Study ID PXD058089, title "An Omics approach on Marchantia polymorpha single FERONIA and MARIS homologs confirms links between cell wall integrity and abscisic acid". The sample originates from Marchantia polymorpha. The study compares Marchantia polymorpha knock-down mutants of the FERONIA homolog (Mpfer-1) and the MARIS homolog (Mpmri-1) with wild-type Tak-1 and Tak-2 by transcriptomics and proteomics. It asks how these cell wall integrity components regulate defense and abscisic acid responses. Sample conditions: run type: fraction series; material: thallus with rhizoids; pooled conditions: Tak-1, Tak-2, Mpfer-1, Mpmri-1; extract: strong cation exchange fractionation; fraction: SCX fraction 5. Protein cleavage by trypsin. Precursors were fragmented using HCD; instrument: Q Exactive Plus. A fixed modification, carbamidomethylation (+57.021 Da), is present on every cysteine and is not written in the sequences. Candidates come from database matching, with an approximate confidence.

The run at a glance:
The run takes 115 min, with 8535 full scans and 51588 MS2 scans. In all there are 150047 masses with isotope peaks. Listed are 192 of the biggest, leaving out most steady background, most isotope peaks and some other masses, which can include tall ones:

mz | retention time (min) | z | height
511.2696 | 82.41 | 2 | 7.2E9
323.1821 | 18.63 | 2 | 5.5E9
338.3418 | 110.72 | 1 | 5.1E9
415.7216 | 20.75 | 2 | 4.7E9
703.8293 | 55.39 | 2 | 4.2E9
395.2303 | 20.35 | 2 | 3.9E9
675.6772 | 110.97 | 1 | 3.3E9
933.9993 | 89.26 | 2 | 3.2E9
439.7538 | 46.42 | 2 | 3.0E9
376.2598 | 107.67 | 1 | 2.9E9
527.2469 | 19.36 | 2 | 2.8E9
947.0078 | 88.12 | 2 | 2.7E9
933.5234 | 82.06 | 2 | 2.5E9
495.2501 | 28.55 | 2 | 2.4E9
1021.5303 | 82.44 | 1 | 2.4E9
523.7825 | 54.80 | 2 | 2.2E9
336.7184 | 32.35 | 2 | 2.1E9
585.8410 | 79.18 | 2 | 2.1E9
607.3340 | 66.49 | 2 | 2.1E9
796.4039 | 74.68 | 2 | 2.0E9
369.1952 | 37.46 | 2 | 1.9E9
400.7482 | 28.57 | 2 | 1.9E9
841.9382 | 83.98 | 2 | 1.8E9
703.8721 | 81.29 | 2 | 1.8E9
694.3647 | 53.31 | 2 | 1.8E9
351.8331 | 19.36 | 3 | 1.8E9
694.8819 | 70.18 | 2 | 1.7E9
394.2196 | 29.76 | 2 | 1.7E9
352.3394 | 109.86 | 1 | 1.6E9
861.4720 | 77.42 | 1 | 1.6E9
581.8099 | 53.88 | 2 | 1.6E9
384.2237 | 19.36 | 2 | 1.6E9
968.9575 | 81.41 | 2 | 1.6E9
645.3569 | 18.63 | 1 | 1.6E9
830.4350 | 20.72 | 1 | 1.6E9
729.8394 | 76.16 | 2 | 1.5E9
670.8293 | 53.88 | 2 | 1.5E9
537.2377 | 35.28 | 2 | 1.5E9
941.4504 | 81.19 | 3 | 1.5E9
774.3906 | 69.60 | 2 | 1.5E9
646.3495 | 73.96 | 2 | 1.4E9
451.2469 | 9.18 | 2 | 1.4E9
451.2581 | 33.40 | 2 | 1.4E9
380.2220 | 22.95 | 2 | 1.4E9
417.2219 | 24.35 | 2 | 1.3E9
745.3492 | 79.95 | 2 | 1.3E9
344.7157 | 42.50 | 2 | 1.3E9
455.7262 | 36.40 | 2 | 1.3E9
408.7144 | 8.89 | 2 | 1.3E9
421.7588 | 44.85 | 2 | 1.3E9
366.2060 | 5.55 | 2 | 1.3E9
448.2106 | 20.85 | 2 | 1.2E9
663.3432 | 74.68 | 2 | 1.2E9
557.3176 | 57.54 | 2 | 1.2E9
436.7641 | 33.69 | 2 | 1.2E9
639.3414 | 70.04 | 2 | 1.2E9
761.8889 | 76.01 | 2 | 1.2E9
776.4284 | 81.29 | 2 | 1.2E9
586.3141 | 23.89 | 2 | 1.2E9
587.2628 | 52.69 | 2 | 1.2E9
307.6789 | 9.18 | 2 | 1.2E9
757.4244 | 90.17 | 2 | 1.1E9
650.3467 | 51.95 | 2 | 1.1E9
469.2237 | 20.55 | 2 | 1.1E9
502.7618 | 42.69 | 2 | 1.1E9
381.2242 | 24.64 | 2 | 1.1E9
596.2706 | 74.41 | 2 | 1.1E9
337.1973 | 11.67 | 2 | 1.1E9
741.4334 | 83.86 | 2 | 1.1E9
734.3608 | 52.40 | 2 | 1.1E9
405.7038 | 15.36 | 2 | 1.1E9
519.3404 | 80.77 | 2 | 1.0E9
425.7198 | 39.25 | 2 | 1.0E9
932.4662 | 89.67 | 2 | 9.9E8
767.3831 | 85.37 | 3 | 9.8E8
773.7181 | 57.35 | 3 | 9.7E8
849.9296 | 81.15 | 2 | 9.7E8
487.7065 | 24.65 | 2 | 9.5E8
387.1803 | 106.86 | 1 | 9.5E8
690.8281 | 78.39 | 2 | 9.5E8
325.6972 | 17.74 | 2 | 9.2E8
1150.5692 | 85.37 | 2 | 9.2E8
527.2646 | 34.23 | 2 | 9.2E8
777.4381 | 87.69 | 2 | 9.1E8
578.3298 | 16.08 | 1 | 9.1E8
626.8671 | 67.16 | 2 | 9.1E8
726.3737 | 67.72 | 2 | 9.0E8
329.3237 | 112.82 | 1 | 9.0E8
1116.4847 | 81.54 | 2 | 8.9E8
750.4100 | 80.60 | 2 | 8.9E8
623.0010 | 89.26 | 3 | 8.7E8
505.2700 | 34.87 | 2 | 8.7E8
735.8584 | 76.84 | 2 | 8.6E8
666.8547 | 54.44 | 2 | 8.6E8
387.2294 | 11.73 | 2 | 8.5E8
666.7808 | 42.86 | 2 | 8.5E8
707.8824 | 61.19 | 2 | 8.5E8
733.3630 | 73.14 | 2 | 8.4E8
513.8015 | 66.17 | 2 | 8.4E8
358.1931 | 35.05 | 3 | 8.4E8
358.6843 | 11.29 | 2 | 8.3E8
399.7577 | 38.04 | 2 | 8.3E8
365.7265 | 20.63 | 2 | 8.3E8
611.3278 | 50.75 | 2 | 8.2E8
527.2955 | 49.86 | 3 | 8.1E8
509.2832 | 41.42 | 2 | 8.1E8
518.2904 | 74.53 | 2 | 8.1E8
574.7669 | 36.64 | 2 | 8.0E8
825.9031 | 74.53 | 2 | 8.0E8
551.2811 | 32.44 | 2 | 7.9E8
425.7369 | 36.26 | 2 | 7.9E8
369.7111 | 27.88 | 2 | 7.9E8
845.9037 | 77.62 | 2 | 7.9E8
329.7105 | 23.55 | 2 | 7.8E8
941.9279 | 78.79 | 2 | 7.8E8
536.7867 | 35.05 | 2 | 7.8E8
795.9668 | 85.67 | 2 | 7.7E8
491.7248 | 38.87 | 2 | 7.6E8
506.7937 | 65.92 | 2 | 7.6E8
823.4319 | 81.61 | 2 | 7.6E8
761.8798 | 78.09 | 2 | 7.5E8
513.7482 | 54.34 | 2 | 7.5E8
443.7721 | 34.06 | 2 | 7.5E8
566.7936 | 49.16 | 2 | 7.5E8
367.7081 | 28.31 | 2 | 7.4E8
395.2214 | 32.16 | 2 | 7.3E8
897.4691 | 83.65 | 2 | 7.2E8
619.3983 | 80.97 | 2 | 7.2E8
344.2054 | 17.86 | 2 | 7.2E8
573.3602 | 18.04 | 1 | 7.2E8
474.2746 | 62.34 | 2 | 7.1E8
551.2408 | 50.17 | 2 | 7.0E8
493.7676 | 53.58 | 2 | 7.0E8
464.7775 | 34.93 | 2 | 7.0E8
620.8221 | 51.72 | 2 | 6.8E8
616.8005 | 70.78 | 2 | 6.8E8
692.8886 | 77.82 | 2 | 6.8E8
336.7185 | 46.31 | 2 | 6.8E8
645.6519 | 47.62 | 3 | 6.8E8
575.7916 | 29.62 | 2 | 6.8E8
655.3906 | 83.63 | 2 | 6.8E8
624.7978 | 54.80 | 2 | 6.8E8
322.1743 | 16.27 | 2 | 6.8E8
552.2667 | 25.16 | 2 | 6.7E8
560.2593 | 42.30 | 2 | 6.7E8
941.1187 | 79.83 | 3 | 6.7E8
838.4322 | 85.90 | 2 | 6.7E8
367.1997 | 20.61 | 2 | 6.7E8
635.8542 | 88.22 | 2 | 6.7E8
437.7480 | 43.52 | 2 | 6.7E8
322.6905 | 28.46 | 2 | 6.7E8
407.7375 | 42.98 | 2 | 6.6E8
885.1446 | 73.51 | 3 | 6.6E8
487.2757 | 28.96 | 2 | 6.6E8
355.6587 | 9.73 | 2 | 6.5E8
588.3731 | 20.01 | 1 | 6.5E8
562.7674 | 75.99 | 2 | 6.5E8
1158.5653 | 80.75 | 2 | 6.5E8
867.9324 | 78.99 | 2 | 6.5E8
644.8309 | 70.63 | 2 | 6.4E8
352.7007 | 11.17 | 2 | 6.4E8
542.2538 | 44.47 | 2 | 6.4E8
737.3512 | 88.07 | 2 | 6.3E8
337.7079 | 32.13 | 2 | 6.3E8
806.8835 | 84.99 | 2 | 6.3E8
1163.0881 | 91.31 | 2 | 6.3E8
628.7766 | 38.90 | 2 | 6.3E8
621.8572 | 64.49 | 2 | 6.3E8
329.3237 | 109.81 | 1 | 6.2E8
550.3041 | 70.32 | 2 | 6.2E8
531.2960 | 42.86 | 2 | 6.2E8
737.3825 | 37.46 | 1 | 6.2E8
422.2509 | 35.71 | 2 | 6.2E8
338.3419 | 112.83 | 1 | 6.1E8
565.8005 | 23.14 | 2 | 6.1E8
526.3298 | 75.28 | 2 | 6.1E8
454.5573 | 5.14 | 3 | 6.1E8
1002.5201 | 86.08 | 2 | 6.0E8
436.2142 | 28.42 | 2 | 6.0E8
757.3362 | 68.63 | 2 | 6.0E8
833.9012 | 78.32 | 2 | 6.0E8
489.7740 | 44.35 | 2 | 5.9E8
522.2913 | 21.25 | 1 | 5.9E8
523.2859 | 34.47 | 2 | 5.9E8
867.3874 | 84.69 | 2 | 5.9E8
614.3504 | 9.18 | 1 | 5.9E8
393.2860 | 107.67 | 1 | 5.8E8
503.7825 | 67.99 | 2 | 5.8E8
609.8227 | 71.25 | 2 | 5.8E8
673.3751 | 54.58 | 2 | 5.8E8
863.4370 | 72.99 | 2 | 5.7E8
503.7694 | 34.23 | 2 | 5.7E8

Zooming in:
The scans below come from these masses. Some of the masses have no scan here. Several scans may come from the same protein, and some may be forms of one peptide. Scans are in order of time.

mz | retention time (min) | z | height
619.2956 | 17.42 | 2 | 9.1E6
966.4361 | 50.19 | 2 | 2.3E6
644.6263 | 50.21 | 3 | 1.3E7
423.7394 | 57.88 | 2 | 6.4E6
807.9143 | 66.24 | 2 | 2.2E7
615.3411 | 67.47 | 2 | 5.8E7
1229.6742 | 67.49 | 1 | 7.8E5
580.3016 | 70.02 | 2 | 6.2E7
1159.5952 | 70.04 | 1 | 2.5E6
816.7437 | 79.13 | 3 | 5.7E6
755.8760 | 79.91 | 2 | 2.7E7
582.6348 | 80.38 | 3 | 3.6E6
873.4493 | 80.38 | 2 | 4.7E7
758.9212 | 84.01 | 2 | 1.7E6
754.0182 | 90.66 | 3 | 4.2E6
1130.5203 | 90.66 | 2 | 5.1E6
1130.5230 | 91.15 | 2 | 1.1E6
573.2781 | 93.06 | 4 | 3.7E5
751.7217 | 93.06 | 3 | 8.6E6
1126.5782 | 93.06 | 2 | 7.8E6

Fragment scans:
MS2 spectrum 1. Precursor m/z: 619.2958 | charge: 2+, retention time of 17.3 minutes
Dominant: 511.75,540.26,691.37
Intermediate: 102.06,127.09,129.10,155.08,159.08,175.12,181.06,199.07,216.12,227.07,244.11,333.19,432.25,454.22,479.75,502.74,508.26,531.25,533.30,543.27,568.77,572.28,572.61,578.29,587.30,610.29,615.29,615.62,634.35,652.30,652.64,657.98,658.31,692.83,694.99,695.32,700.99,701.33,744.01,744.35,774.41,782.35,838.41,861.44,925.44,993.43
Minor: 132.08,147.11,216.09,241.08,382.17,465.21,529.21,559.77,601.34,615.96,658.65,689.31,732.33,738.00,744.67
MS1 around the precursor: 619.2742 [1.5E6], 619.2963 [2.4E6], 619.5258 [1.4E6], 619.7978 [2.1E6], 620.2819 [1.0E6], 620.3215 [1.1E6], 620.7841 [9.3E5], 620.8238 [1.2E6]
Best candidate: TGGPSM(ox)GTTVGTR
Confidence: 99%
Identified fragments:
m/z 127.09: int. GP-CO
m/z 155.08: int. GP
m/z 159.08: b2
m/z 175.12: y1
m/z 333.19: y3
m/z 382.17: b5-H2O
m/z 432.25: y4
m/z 454.22: y9-H2O 2+
m/z 479.75: y10-CH4SO 2+
m/z 502.74: y10-H2O 2+
m/z 508.26: y11-CH4SO 2+
m/z 511.75: y10 2+
m/z 529.21: b6-H2O
m/z 531.25: y11-H2O 2+
m/z 533.30: y5
m/z 540.26: y11 2+
m/z 559.77: y12-H2O 2+
m/z 568.77: y12 2+
m/z 587.30: prec-CH4SO 2+
m/z 610.29: prec-H2O 2+
m/z 634.35: y6
m/z 691.37: y7
m/z 774.41: y8-CH4SO
m/z 838.41: y8
m/z 861.44: y9-CH4SO
m/z 925.44: y9

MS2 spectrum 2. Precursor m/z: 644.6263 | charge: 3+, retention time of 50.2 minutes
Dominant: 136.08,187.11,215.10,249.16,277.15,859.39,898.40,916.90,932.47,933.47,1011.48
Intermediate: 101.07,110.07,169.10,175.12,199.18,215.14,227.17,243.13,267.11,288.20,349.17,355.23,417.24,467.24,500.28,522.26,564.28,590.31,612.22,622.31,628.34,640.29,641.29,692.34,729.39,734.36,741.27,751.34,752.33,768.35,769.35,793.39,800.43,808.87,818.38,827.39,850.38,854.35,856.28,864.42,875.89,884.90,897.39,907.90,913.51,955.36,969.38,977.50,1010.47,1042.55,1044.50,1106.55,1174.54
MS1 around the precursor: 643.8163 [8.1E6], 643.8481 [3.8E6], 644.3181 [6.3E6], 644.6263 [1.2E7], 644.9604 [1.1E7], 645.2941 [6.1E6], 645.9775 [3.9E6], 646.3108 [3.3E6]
Best candidate: VDTDEEHELATQM(ox)EIR
Confidence: 99%
Identified fragments:
m/z 101.07: immonium Q
m/z 110.07: immonium H
m/z 175.12: y1
m/z 187.11: a2
m/z 215.10: b2
m/z 288.20: y2
m/z 417.24: y3
m/z 500.28: y4-CH4SO
m/z 564.28: y4
m/z 590.31: y10-CH4SO 2+
m/z 622.31: y10 2+
m/z 628.34: y5-CH4SO
m/z 692.34: y5
m/z 729.39: y6-CH4SO
m/z 751.34: y12 2+
m/z 793.39: y6
m/z 800.43: y7-CH4SO
m/z 808.87: y13 2+
m/z 827.39: y14-CH4SO 2+
m/z 850.38: y14-H2O 2+
m/z 859.39: y14 2+
m/z 864.42: y7
m/z 884.90: y15-CH4SO 2+
m/z 907.90: y15-H2O 2+
m/z 913.51: y8-CH4SO
m/z 916.90: y15 2+
m/z 955.36: b8
m/z 977.50: y8
m/z 1042.55: y9-CH4SO
m/z 1106.55: y9
Another precursor seems to contribute: LYIEQYQSDK (2+, m/z 643.82): b2 277.15, y3 349.17, y5 640.29, y6 768.35, y7 897.39, y8 1010.47

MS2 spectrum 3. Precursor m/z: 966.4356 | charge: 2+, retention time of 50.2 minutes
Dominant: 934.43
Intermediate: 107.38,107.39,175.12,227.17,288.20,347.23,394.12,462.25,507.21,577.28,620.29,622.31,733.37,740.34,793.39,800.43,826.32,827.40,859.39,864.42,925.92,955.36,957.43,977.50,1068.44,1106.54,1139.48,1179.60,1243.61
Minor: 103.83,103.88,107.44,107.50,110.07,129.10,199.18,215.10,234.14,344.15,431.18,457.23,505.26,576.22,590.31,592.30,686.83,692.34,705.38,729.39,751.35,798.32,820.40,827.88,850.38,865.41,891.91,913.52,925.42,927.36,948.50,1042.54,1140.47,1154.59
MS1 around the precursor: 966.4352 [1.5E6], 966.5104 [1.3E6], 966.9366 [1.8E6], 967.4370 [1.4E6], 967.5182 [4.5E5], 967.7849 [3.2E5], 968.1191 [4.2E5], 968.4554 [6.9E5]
Same neutral mass as scan 2, in a different charge state and at about the same time. Recurring here: scan 2's y5, y6, y7, y8, y9, y10 2+, y12 2+ and y14 2+.
Best candidate: VDTDEEHELATQM(ox)EIR
Confidence: 99%
Identified fragments:
m/z 110.07: immonium H
m/z 175.12: y1
m/z 215.10: b2
m/z 288.20: y2
m/z 431.18: b4
m/z 590.31: y10-CH4SO 2+
m/z 622.31: y10 2+
m/z 686.83: y11 2+
m/z 692.34: y5
m/z 729.39: y6-CH4SO
m/z 751.35: y12 2+
m/z 793.39: y6
m/z 798.32: a7
m/z 800.43: y7-CH4SO
m/z 826.32: b7
m/z 850.38: y14-H2O 2+
m/z 859.39: y14 2+
m/z 864.42: y7
m/z 927.36: a8
m/z 934.43: prec-CH4SO 2+
m/z 955.36: b8
m/z 957.43: prec-H2O 2+
m/z 977.50: y8
m/z 1068.44: b9
m/z 1106.54: y9
m/z 1139.48: b10
m/z 1179.60: y10-CH4SO
m/z 1243.61: y10

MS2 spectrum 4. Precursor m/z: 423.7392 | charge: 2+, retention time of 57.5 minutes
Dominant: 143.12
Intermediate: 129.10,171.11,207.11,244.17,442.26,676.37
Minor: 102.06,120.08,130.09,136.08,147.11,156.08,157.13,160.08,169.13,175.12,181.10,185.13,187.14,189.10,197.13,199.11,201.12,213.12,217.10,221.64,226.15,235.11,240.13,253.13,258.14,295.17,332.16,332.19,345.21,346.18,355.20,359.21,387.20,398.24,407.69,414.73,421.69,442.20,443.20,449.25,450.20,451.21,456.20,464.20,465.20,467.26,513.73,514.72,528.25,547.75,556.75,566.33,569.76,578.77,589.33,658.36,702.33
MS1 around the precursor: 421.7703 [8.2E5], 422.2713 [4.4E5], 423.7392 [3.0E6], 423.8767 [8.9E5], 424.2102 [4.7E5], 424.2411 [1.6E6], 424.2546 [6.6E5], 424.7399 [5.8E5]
Best candidate: GLSFPTPK
Confidence: 99%
Identified fragments:
m/z 120.08: immonium F
m/z 129.10: y1-H2O
m/z 130.09: y1-NH3
m/z 143.12: a2
m/z 147.11: y1
m/z 171.11: b2
m/z 181.10: int. PT-H2O
m/z 199.11: int. PT
m/z 201.12: int. LS
m/z 207.11: int. SF-CO
m/z 213.12: y4-NH3 2+
m/z 217.10: int. SF-H2O
m/z 221.64: y4 2+
m/z 226.15: y2-H2O
m/z 235.11: int. SF
m/z 240.13: b3-H2O
m/z 244.17: y2
m/z 258.14: b3
m/z 295.17: y5 2+
m/z 332.16: int. SFP
m/z 345.21: y3
m/z 346.18: int. FPT
m/z 387.20: b4-H2O
m/z 414.73: prec-H2O 2+
m/z 442.26: y4
m/z 589.33: y5
m/z 658.36: y6-H2O
m/z 676.37: y6

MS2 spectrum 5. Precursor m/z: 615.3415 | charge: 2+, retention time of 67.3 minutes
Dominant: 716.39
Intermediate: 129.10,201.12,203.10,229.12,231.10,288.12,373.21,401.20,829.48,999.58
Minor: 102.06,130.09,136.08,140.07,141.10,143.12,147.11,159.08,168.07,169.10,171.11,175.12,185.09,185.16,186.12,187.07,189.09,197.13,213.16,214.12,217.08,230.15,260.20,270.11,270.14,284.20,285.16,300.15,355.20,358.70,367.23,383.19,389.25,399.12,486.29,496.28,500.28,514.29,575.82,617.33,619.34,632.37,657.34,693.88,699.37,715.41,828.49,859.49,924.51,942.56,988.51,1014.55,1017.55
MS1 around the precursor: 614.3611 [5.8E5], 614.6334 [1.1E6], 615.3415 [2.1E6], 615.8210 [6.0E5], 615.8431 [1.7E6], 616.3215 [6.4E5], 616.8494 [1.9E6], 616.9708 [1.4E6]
Best candidate: TEGLLPTETIR
Confidence: 99%
Identified fragments:
m/z 102.06: immonium E
m/z 143.12: int. GL-CO
m/z 159.08: int. EG-CO
m/z 171.11: int. GL
m/z 175.12: y1
m/z 187.07: int. EG
m/z 203.10: a2
m/z 231.10: b2
m/z 270.11: b3-H2O
m/z 284.20: int. GLL
m/z 288.12: b3
m/z 300.15: int. EGL
m/z 358.70: y6 2+
m/z 373.21: a4
m/z 383.19: b4-H2O
m/z 389.25: y3
m/z 401.20: b4
m/z 486.29: a5
m/z 496.28: b5-H2O
m/z 500.28: y4-H2O
m/z 514.29: b5
m/z 619.34: y5
m/z 716.39: y6
m/z 829.48: y7
m/z 942.56: y8
m/z 999.58: y9

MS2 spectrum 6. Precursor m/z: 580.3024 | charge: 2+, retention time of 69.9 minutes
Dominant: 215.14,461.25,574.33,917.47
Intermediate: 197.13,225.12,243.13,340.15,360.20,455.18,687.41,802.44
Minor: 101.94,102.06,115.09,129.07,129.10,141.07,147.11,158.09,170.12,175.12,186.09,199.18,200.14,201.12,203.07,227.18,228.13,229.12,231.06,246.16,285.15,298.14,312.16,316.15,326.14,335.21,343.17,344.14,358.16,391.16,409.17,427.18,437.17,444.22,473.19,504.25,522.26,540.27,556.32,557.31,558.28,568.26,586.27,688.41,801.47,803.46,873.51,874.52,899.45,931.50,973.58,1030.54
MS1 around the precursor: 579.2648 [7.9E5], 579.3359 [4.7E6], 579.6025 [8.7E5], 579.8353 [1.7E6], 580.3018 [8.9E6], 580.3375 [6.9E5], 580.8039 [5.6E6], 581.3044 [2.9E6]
Best candidate: ELDDILTNAR
Confidence: 99%
Identified fragments:
m/z 102.06: a1
m/z 158.09: y1-NH3
m/z 175.12: y1
m/z 186.09: int. NA
m/z 199.18: int. IL-CO
m/z 201.12: int. LD-CO
m/z 203.07: int. DD-CO
m/z 215.14: a2
m/z 225.12: b2-H2O
m/z 227.18: int. IL
m/z 229.12: int. LD
m/z 231.06: int. DD
m/z 243.13: b2
m/z 246.16: y2
m/z 335.21: y6-H2O 2+
m/z 340.15: b3-H2O
m/z 343.17: y3-NH3
m/z 344.14: int. LDD
m/z 358.16: b3
m/z 360.20: y3
m/z 444.22: y4-NH3
m/z 455.18: b4-H2O
m/z 461.25: y4
m/z 473.19: b4
m/z 556.32: y5-H2O
m/z 557.31: y5-NH3
m/z 558.28: a5
m/z 568.26: b5-H2O
m/z 574.33: y5
m/z 586.27: b5
m/z 687.41: y6
m/z 802.44: y7
m/z 899.45: y8-H2O
m/z 917.47: y8
m/z 1030.54: y9

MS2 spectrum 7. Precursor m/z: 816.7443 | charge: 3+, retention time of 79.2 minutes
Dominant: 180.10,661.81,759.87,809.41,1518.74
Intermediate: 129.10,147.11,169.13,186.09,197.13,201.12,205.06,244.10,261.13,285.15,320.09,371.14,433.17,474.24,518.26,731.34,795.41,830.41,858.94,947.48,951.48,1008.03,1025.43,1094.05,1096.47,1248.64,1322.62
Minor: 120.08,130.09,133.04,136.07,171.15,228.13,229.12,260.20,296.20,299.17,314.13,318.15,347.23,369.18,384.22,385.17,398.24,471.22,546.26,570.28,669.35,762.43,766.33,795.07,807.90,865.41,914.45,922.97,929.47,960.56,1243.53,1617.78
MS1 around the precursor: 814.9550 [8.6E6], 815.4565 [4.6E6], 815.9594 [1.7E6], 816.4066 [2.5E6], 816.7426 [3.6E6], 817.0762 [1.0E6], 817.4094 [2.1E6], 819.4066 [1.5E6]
Best candidate: LM(ox)GDLGQVVPVPYDARDEESIK selected as M+1
Confidence: 99%
Identified fragments:
m/z 129.10: y1-H2O
m/z 130.09: y1-NH3
m/z 136.07: immonium Y
m/z 147.11: y1
m/z 186.09: int. GQ
m/z 197.13: b2-CH4SO
m/z 201.12: int. SI
m/z 205.06: int. M(ox)G
m/z 228.13: int. QV
m/z 229.12: int. DL
m/z 260.20: y2
m/z 261.13: b2
m/z 285.15: int. GQV
m/z 296.20: int. VVP
m/z 299.17: int. LGQ
m/z 318.15: b3
m/z 320.09: int. M(ox)GD
m/z 347.23: y3
m/z 369.18: b4-CH4SO
m/z 384.22: int. GQVV
m/z 398.24: int. LGQV
m/z 433.17: b4
m/z 474.24: y8 2+
m/z 518.26: a5
m/z 546.26: b5
m/z 661.81: y11 2+
m/z 731.34: b7
m/z 759.87: y13 2+
m/z 795.07: prec-CH4SO 3+
m/z 795.41: prec-CH4SO 3+ isotope
m/z 809.41: y14 2+
m/z 830.41: b8
m/z 858.94: y15 2+
m/z 914.45: y16-NH3 2+
m/z 922.97: y16 2+
m/z 929.47: b9
m/z 947.48: y8
m/z 951.48: y17 2+
m/z 1008.03: y18 2+
m/z 1094.05: y20 2+
m/z 1322.62: y11
m/z 1518.74: y13

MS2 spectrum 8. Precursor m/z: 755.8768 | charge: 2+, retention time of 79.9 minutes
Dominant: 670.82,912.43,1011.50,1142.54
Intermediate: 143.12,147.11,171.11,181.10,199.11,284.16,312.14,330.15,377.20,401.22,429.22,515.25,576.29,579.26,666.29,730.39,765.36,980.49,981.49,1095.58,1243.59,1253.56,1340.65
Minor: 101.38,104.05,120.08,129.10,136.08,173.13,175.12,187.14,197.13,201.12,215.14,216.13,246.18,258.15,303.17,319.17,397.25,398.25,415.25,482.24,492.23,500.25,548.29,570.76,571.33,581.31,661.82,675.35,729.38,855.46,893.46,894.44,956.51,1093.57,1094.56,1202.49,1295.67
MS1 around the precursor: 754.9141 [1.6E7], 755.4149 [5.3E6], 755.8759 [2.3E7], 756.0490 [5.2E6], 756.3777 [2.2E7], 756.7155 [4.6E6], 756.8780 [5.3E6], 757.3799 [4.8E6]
Best candidate: GLPTMVFVSSDTEK
Confidence: 99%
Identified fragments:
m/z 104.05: immonium M
m/z 120.08: immonium F
m/z 129.10: y1-H2O
m/z 143.12: a2
m/z 147.11: y1
m/z 171.11: b2
m/z 181.10: int. PT-H2O
m/z 199.11: int. PT
m/z 258.15: y2-H2O
m/z 312.14: int. PTM-H2O
m/z 330.15: int. PTM
m/z 377.20: y3
m/z 429.22: int. PTMV
m/z 482.24: b5-H2O
m/z 492.23: y4
m/z 500.25: b5
m/z 576.29: int. PTMVF
m/z 579.26: y5
m/z 581.31: b6-H2O
m/z 661.82: y12-H2O 2+
m/z 666.29: y6
m/z 670.82: y12 2+
m/z 675.35: int. PTMVFV
m/z 765.36: y7
m/z 912.43: y8
m/z 1011.50: y9
m/z 1142.54: y10
m/z 1243.59: y11
m/z 1340.65: y12

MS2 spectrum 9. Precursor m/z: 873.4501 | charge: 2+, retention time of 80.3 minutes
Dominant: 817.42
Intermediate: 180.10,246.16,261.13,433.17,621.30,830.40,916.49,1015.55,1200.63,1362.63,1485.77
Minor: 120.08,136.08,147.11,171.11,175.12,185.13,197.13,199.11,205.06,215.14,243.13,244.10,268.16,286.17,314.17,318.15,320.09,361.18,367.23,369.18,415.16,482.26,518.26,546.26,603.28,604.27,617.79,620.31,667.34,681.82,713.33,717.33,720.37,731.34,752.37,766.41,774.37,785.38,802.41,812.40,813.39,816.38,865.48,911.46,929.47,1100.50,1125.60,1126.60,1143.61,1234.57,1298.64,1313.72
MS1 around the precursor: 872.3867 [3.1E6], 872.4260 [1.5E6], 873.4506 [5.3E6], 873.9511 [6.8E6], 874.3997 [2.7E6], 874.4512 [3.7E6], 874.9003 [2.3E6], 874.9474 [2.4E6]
Best candidate: LM(ox)GDLGQVVPVPYDAR
Confidence: 99%
Identified fragments:
m/z 136.08: immonium Y
m/z 171.11: int. LG
m/z 175.12: y1
m/z 197.13: b2-CH4SO
m/z 205.06: int. M(ox)G
m/z 246.16: y2
m/z 261.13: b2
m/z 318.15: b3
m/z 320.09: int. M(ox)GD
m/z 361.18: y3
m/z 369.18: b4-CH4SO
m/z 415.16: b4-H2O
m/z 433.17: b4
m/z 482.26: b5-CH4SO
m/z 518.26: a5
m/z 546.26: b5
m/z 603.28: b6
m/z 604.27: y5-NH3
m/z 621.30: y5
m/z 667.34: b7-CH4SO
m/z 713.33: b7-H2O
m/z 720.37: y6
m/z 731.34: b7
m/z 766.41: b8-CH4SO
m/z 802.41: a8
m/z 812.40: b8-H2O
m/z 817.42: y7
m/z 830.40: b8
m/z 911.46: b9-H2O
m/z 916.49: y8
m/z 929.47: b9
m/z 1015.55: y9
m/z 1125.60: b11
m/z 1126.60: b11 isotope
m/z 1143.61: y10
m/z 1200.63: y11
m/z 1313.72: y12
m/z 1485.77: y14

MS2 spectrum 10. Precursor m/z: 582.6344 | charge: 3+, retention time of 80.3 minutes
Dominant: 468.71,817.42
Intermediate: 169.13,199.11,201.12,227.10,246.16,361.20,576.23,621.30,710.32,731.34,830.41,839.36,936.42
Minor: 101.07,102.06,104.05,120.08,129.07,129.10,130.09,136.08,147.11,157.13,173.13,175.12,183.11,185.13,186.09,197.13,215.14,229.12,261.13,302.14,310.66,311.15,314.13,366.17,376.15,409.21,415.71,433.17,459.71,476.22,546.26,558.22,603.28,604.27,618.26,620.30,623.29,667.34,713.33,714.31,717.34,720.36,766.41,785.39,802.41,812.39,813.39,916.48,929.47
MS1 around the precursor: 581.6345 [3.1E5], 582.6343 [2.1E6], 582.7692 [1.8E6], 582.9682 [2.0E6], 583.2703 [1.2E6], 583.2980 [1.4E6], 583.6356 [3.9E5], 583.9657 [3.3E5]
Same neutral mass as scan 9, in a different charge state and at about the same time. Recurring here: that scan's b8, b9, y1, y2, y5, y6, y7 and y8.
Best candidate: LM(ox)GDLGQVVPVPYDAR
Confidence: 99%
Identified fragments:
m/z 101.07: immonium Q
m/z 104.05: immonium M
m/z 136.08: immonium Y
m/z 175.12: y1
m/z 197.13: b2-CH4SO
m/z 246.16: y2
m/z 261.13: b2
m/z 311.15: y5 2+
m/z 376.15: int. PYD
m/z 409.21: y7 2+
m/z 433.17: b4
m/z 546.26: b5
m/z 603.28: b6
m/z 604.27: y5-NH3
m/z 621.30: y5
m/z 667.34: b7-CH4SO
m/z 713.33: b7-H2O
m/z 714.31: b7-NH3
m/z 720.36: y6
m/z 731.34: b7
m/z 766.41: b8-CH4SO
m/z 802.41: a8
m/z 812.39: b8-H2O
m/z 817.42: y7
m/z 830.41: b8
m/z 916.48: y8
m/z 929.47: b9

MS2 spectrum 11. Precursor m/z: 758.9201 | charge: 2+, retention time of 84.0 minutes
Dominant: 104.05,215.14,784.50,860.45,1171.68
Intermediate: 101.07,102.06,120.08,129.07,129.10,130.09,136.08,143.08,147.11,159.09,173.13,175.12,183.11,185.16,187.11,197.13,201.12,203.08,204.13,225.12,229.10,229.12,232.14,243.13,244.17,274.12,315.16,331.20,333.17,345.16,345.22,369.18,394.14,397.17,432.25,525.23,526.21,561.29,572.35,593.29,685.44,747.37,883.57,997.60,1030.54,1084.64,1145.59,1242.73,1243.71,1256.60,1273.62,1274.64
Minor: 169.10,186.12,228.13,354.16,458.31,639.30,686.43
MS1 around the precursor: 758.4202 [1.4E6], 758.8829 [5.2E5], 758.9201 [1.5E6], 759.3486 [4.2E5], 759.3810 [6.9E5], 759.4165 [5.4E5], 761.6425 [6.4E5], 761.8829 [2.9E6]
Best candidate: AAMASSNVVINLIGR selected as M+1
Confidence: 99%
Identified fragments:
m/z 104.05: immonium M
m/z 143.08: b2
m/z 175.12: y1
m/z 232.14: y2
m/z 274.12: b3
m/z 345.16: b4
m/z 345.22: y3
m/z 458.31: y4
m/z 572.35: y5
m/z 685.44: y6
m/z 784.50: y7
m/z 883.57: y8
m/z 1084.64: y10
m/z 1171.68: y11

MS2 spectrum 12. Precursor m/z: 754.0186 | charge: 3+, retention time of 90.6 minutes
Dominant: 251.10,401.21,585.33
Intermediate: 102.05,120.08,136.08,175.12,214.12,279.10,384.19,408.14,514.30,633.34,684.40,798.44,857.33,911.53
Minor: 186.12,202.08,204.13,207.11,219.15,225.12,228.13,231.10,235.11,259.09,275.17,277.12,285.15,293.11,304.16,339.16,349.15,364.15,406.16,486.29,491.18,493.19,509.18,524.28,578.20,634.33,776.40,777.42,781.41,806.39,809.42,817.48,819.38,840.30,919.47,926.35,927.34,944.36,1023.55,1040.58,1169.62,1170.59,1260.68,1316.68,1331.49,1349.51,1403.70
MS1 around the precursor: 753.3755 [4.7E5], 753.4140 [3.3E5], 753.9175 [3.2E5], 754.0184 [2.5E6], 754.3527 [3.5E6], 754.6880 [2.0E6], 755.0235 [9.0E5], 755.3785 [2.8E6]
Best candidate: DYETSNFSFEELNVAIPER
Confidence: 99%
Identified fragments:
m/z 102.05: immonium E
m/z 120.08: immonium F
m/z 136.08: immonium Y
m/z 175.12: y1
m/z 186.12: int. NV-CO
m/z 202.08: int. SN
m/z 207.11: int. FS-CO
m/z 214.12: int. NV
m/z 228.13: int. LN
m/z 231.10: int. ET
m/z 235.11: int. FS
m/z 251.10: a2
m/z 259.09: int. EE
m/z 277.12: int. FE
m/z 279.10: b2
m/z 285.15: int. NVA
m/z 293.11: int. YE
m/z 304.16: y2
m/z 349.15: int. SNF
m/z 364.15: int. SFE
m/z 384.19: y3-NH3
m/z 401.21: y3
m/z 406.16: int. FEE
m/z 408.14: b3
m/z 491.18: b4-H2O
m/z 493.19: int. SFEE
m/z 509.18: b4
m/z 514.30: y4
m/z 578.20: b5-H2O
m/z 585.33: y5
m/z 684.40: y6
m/z 781.41: y7-NH3
m/z 798.44: y7
m/z 840.30: b7-NH3
m/z 857.33: b7
m/z 911.53: y8
m/z 926.35: b8-H2O
m/z 927.34: b8-NH3
m/z 944.36: b8
m/z 1023.55: y9-NH3
m/z 1040.58: y9
m/z 1169.62: y10
m/z 1316.68: y11
m/z 1331.49: b11-H2O
m/z 1349.51: b11
m/z 1403.70: y12

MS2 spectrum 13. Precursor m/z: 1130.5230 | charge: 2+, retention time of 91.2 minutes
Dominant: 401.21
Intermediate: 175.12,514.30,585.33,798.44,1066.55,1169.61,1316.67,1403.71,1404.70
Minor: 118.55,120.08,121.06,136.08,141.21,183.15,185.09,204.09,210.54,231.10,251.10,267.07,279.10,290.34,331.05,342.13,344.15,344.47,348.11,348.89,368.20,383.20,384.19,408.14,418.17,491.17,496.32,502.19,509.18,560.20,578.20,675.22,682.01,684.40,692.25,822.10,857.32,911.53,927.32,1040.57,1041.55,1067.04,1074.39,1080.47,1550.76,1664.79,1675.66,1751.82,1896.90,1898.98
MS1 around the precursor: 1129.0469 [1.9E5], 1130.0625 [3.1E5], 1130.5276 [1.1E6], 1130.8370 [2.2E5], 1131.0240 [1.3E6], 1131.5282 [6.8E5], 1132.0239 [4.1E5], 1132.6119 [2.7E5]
Same neutral mass as scan 12, at another charge. Recurring here: that scan's y5, y6, y7, y8, y9, y10, y11 and y12.
Best candidate: DYETSNFSFEELNVAIPER
Confidence: 99%
Identified fragments:
m/z 120.08: immonium F
m/z 136.08: immonium Y
m/z 175.12: y1
m/z 231.10: int. ET
m/z 251.10: a2
m/z 279.10: b2
m/z 383.20: y3-H2O
m/z 384.19: y3-NH3
m/z 401.21: y3
m/z 408.14: b3
m/z 491.17: b4-H2O
m/z 509.18: b4
m/z 514.30: y4
m/z 578.20: b5-H2O
m/z 585.33: y5
m/z 684.40: y6
m/z 692.25: b6-H2O
m/z 798.44: y7
m/z 857.32: b7
m/z 911.53: y8
m/z 927.32: b8-NH3
m/z 1040.57: y9
m/z 1074.39: b9-NH3
m/z 1169.61: y10
m/z 1316.67: y11
m/z 1403.71: y12
m/z 1550.76: y13

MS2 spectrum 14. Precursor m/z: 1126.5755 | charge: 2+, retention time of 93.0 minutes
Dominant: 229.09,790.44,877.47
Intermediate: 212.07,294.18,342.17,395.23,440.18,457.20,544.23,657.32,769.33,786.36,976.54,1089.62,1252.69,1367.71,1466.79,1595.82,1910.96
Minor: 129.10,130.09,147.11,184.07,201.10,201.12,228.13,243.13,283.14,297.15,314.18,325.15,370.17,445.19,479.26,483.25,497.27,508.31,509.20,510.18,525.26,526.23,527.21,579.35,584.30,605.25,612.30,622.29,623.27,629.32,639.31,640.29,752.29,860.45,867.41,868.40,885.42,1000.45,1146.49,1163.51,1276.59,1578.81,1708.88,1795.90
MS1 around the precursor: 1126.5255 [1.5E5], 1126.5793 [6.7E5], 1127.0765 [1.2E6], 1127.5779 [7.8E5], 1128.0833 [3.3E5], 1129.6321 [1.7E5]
Best candidate: NNIDSLEVDYLVSPNALTFK
Confidence: 99%
Identified fragments:
m/z 129.10: y1-H2O
m/z 130.09: y1-NH3
m/z 147.11: y1
m/z 201.10: a2
m/z 201.12: int. SL
m/z 212.07: b2-NH3
m/z 228.13: int. NI
m/z 229.09: b2
m/z 243.13: int. LE
m/z 283.14: int. PNA
m/z 294.18: y2
m/z 314.18: a3
m/z 325.15: b3-NH3
m/z 342.17: b3
m/z 370.17: int. SPNA
m/z 395.23: y3
m/z 440.18: b4-NH3
m/z 445.19: int. DSLE
m/z 457.20: b4
m/z 497.27: int. PNALT
m/z 508.31: y4
m/z 527.21: b5-NH3
m/z 544.23: b5
m/z 579.35: y5
m/z 629.32: a6
m/z 639.31: b6-H2O
m/z 640.29: b6-NH3
m/z 657.32: b6
m/z 769.33: b7-NH3
m/z 786.36: b7
m/z 790.44: y7
m/z 860.45: y8-NH3
m/z 867.41: b8-H2O
m/z 868.40: b8-NH3
m/z 877.47: y8
m/z 885.42: b8
m/z 976.54: y9
m/z 1000.45: b9
m/z 1089.62: y10
m/z 1146.49: b10-NH3
m/z 1163.51: b10
m/z 1252.69: y11
m/z 1276.59: b11
m/z 1367.71: y12
m/z 1466.79: y13
m/z 1578.81: y14-NH3
m/z 1595.82: y14
m/z 1910.96: y17

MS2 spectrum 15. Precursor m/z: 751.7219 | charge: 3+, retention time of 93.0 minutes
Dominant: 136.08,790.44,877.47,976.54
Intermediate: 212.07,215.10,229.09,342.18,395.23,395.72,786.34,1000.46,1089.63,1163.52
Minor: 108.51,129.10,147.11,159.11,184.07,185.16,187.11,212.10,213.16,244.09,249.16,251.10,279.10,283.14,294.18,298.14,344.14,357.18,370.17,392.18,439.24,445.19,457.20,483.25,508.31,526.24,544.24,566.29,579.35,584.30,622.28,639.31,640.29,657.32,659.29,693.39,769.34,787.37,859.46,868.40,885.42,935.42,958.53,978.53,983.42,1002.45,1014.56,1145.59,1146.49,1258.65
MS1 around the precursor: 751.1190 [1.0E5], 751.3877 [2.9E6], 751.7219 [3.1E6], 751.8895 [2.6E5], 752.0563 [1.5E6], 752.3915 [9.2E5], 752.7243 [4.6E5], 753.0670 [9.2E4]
Best candidate: NNIDSLEVDYLVSPNALTFK selected as M+1
Confidence: 99%
Identified fragments:
m/z 129.10: y1-H2O
m/z 136.08: immonium Y
m/z 147.11: y1
m/z 159.11: int. VS-CO
m/z 185.16: int. LV-CO
m/z 187.11: int. VS
m/z 212.07: b2-NH3
m/z 212.10: int. PN
m/z 213.16: int. LV
m/z 215.10: int. VD
m/z 229.09: b2
m/z 251.10: int. DY-CO
m/z 279.10: int. DY
m/z 283.14: int. PNA
m/z 294.18: y2
m/z 342.18: b3
m/z 344.14: int. EVD
m/z 370.17: int. SPNA
m/z 392.18: int. DYL
m/z 395.23: y3
m/z 395.72: y7 2+
m/z 439.24: y8 2+
m/z 445.19: int. DSLE
m/z 457.20: b4
m/z 508.31: y4
m/z 544.24: b5
m/z 579.35: y5
m/z 639.31: b6-H2O
m/z 640.29: b6-NH3
m/z 657.32: b6
m/z 693.39: y6
m/z 769.34: b7-NH3
m/z 790.44: y7
m/z 859.46: y8-H2O
m/z 868.40: b8-NH3
m/z 877.47: y8
m/z 885.42: b8
m/z 958.53: y9-H2O
m/z 976.54: y9
m/z 983.42: b9-NH3
m/z 1000.46: b9
m/z 1089.63: y10
m/z 1146.49: b10-NH3
m/z 1163.52: b10

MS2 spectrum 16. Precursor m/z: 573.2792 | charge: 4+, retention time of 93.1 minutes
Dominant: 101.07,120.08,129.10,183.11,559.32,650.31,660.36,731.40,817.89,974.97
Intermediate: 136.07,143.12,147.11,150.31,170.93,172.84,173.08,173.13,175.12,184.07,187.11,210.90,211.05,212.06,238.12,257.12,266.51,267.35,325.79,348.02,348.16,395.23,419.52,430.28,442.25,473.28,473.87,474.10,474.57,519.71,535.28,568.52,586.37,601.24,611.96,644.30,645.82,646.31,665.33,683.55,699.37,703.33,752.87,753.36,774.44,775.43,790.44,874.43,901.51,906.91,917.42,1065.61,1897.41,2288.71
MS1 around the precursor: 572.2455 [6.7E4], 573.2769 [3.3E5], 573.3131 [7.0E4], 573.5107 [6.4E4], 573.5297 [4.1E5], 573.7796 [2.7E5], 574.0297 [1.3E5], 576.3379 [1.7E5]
Best candidate: NNIDSLEVDYLVSPNALTFK with a calcium ion in place of two protons (+37.947 Da); the site is not settled
Confidence: 40%
Identified fragments:
m/z 120.08: immonium F
m/z 129.10: y1-H2O
m/z 136.07: immonium Y
m/z 147.11: y1
m/z 212.06: b2-NH3
m/z 395.23: y3
m/z 703.33: y12 2+
m/z 752.87: y13 2+
m/z 790.44: y7
m/z 974.97: y17 2+

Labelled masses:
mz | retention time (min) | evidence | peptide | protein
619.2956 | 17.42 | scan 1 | TGGPSM(ox)GTTVGTR | NAD-dependent epimerase/dehydratase domain-containing protein (A0A176WRN6)
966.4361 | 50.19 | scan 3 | VDTDEEHELATQM(ox)EIR | Thioredoxin domain-containing protein (A0A176WEU0)
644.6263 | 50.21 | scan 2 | VDTDEEHELATQM(ox)EIR | Thioredoxin domain-containing protein (A0A176WEU0)
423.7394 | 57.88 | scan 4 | GLSFPTPK | NAD-dependent epimerase/dehydratase domain-containing protein (A0A176WRN6)
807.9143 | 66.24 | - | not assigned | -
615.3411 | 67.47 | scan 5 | TEGLLPTETIR | Thioredoxin domain-containing protein (A0A176WEU0)
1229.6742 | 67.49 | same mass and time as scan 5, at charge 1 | TEGLLPTETIR | Thioredoxin domain-containing protein (A0A176WEU0)
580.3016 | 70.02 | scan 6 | ELDDILTNAR | Thioredoxin domain-containing protein (A0A176WEU0)
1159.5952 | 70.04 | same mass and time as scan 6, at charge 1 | ELDDILTNAR | Thioredoxin domain-containing protein (A0A176WEU0)
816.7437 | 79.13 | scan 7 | LM(ox)GDLGQVVPVPYDARDEESIK selected as M+1 | NAD-dependent epimerase/dehydratase domain-containing protein (A0A176WRN6)
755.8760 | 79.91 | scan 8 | GLPTMVFVSSDTEK | Thioredoxin domain-containing protein (A0A176WEU0)
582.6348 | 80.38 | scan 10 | LM(ox)GDLGQVVPVPYDAR | NAD-dependent epimerase/dehydratase domain-containing protein (A0A176WRN6)
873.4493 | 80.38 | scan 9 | LM(ox)GDLGQVVPVPYDAR | NAD-dependent epimerase/dehydratase domain-containing protein (A0A176WRN6)
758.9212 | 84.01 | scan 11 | AAMASSNVVINLIGR selected as M+1 | NAD-dependent epimerase/dehydratase domain-containing protein (A0A176WRN6)
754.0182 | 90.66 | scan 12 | DYETSNFSFEELNVAIPER | NAD-dependent epimerase/dehydratase domain-containing protein (A0A176WRN6)
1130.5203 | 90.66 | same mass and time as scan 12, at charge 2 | DYETSNFSFEELNVAIPER | NAD-dependent epimerase/dehydratase domain-containing protein (A0A176WRN6)
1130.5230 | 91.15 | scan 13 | DYETSNFSFEELNVAIPER | NAD-dependent epimerase/dehydratase domain-containing protein (A0A176WRN6)
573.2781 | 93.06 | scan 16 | NNIDSLEVDYLVSPNALTFK + a calcium ion in place of two protons (+37.947 Da) (site open) (only a guess) | NAD-dependent epimerase/dehydratase domain-containing protein (A0A176WRN6), if the peptide is right
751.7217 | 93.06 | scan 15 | NNIDSLEVDYLVSPNALTFK selected as M+1 | NAD-dependent epimerase/dehydratase domain-containing protein (A0A176WRN6)
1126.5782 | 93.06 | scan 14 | NNIDSLEVDYLVSPNALTFK | NAD-dependent epimerase/dehydratase domain-containing protein (A0A176WRN6)

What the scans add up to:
- Scans 1, 4, 7, 9, 10, 11, 12, 13, 14 and 15: 7 peptides of NAD-dependent epimerase/dehydratase domain-containing protein (AXG93_392s1180, A0A176WRN6). These scans cover residues 103-158, 319-326, 333-352 and 374-386 of its 392 residues. Scan 16 may belong here too.
- Scans 2, 3, 5, 6 and 8: 4 peptides of Thioredoxin domain-containing protein (AXG93_150s1000, A0A176WEU0). These scans cover residues 108-117, 156-185 and 190-200 of its 207 residues.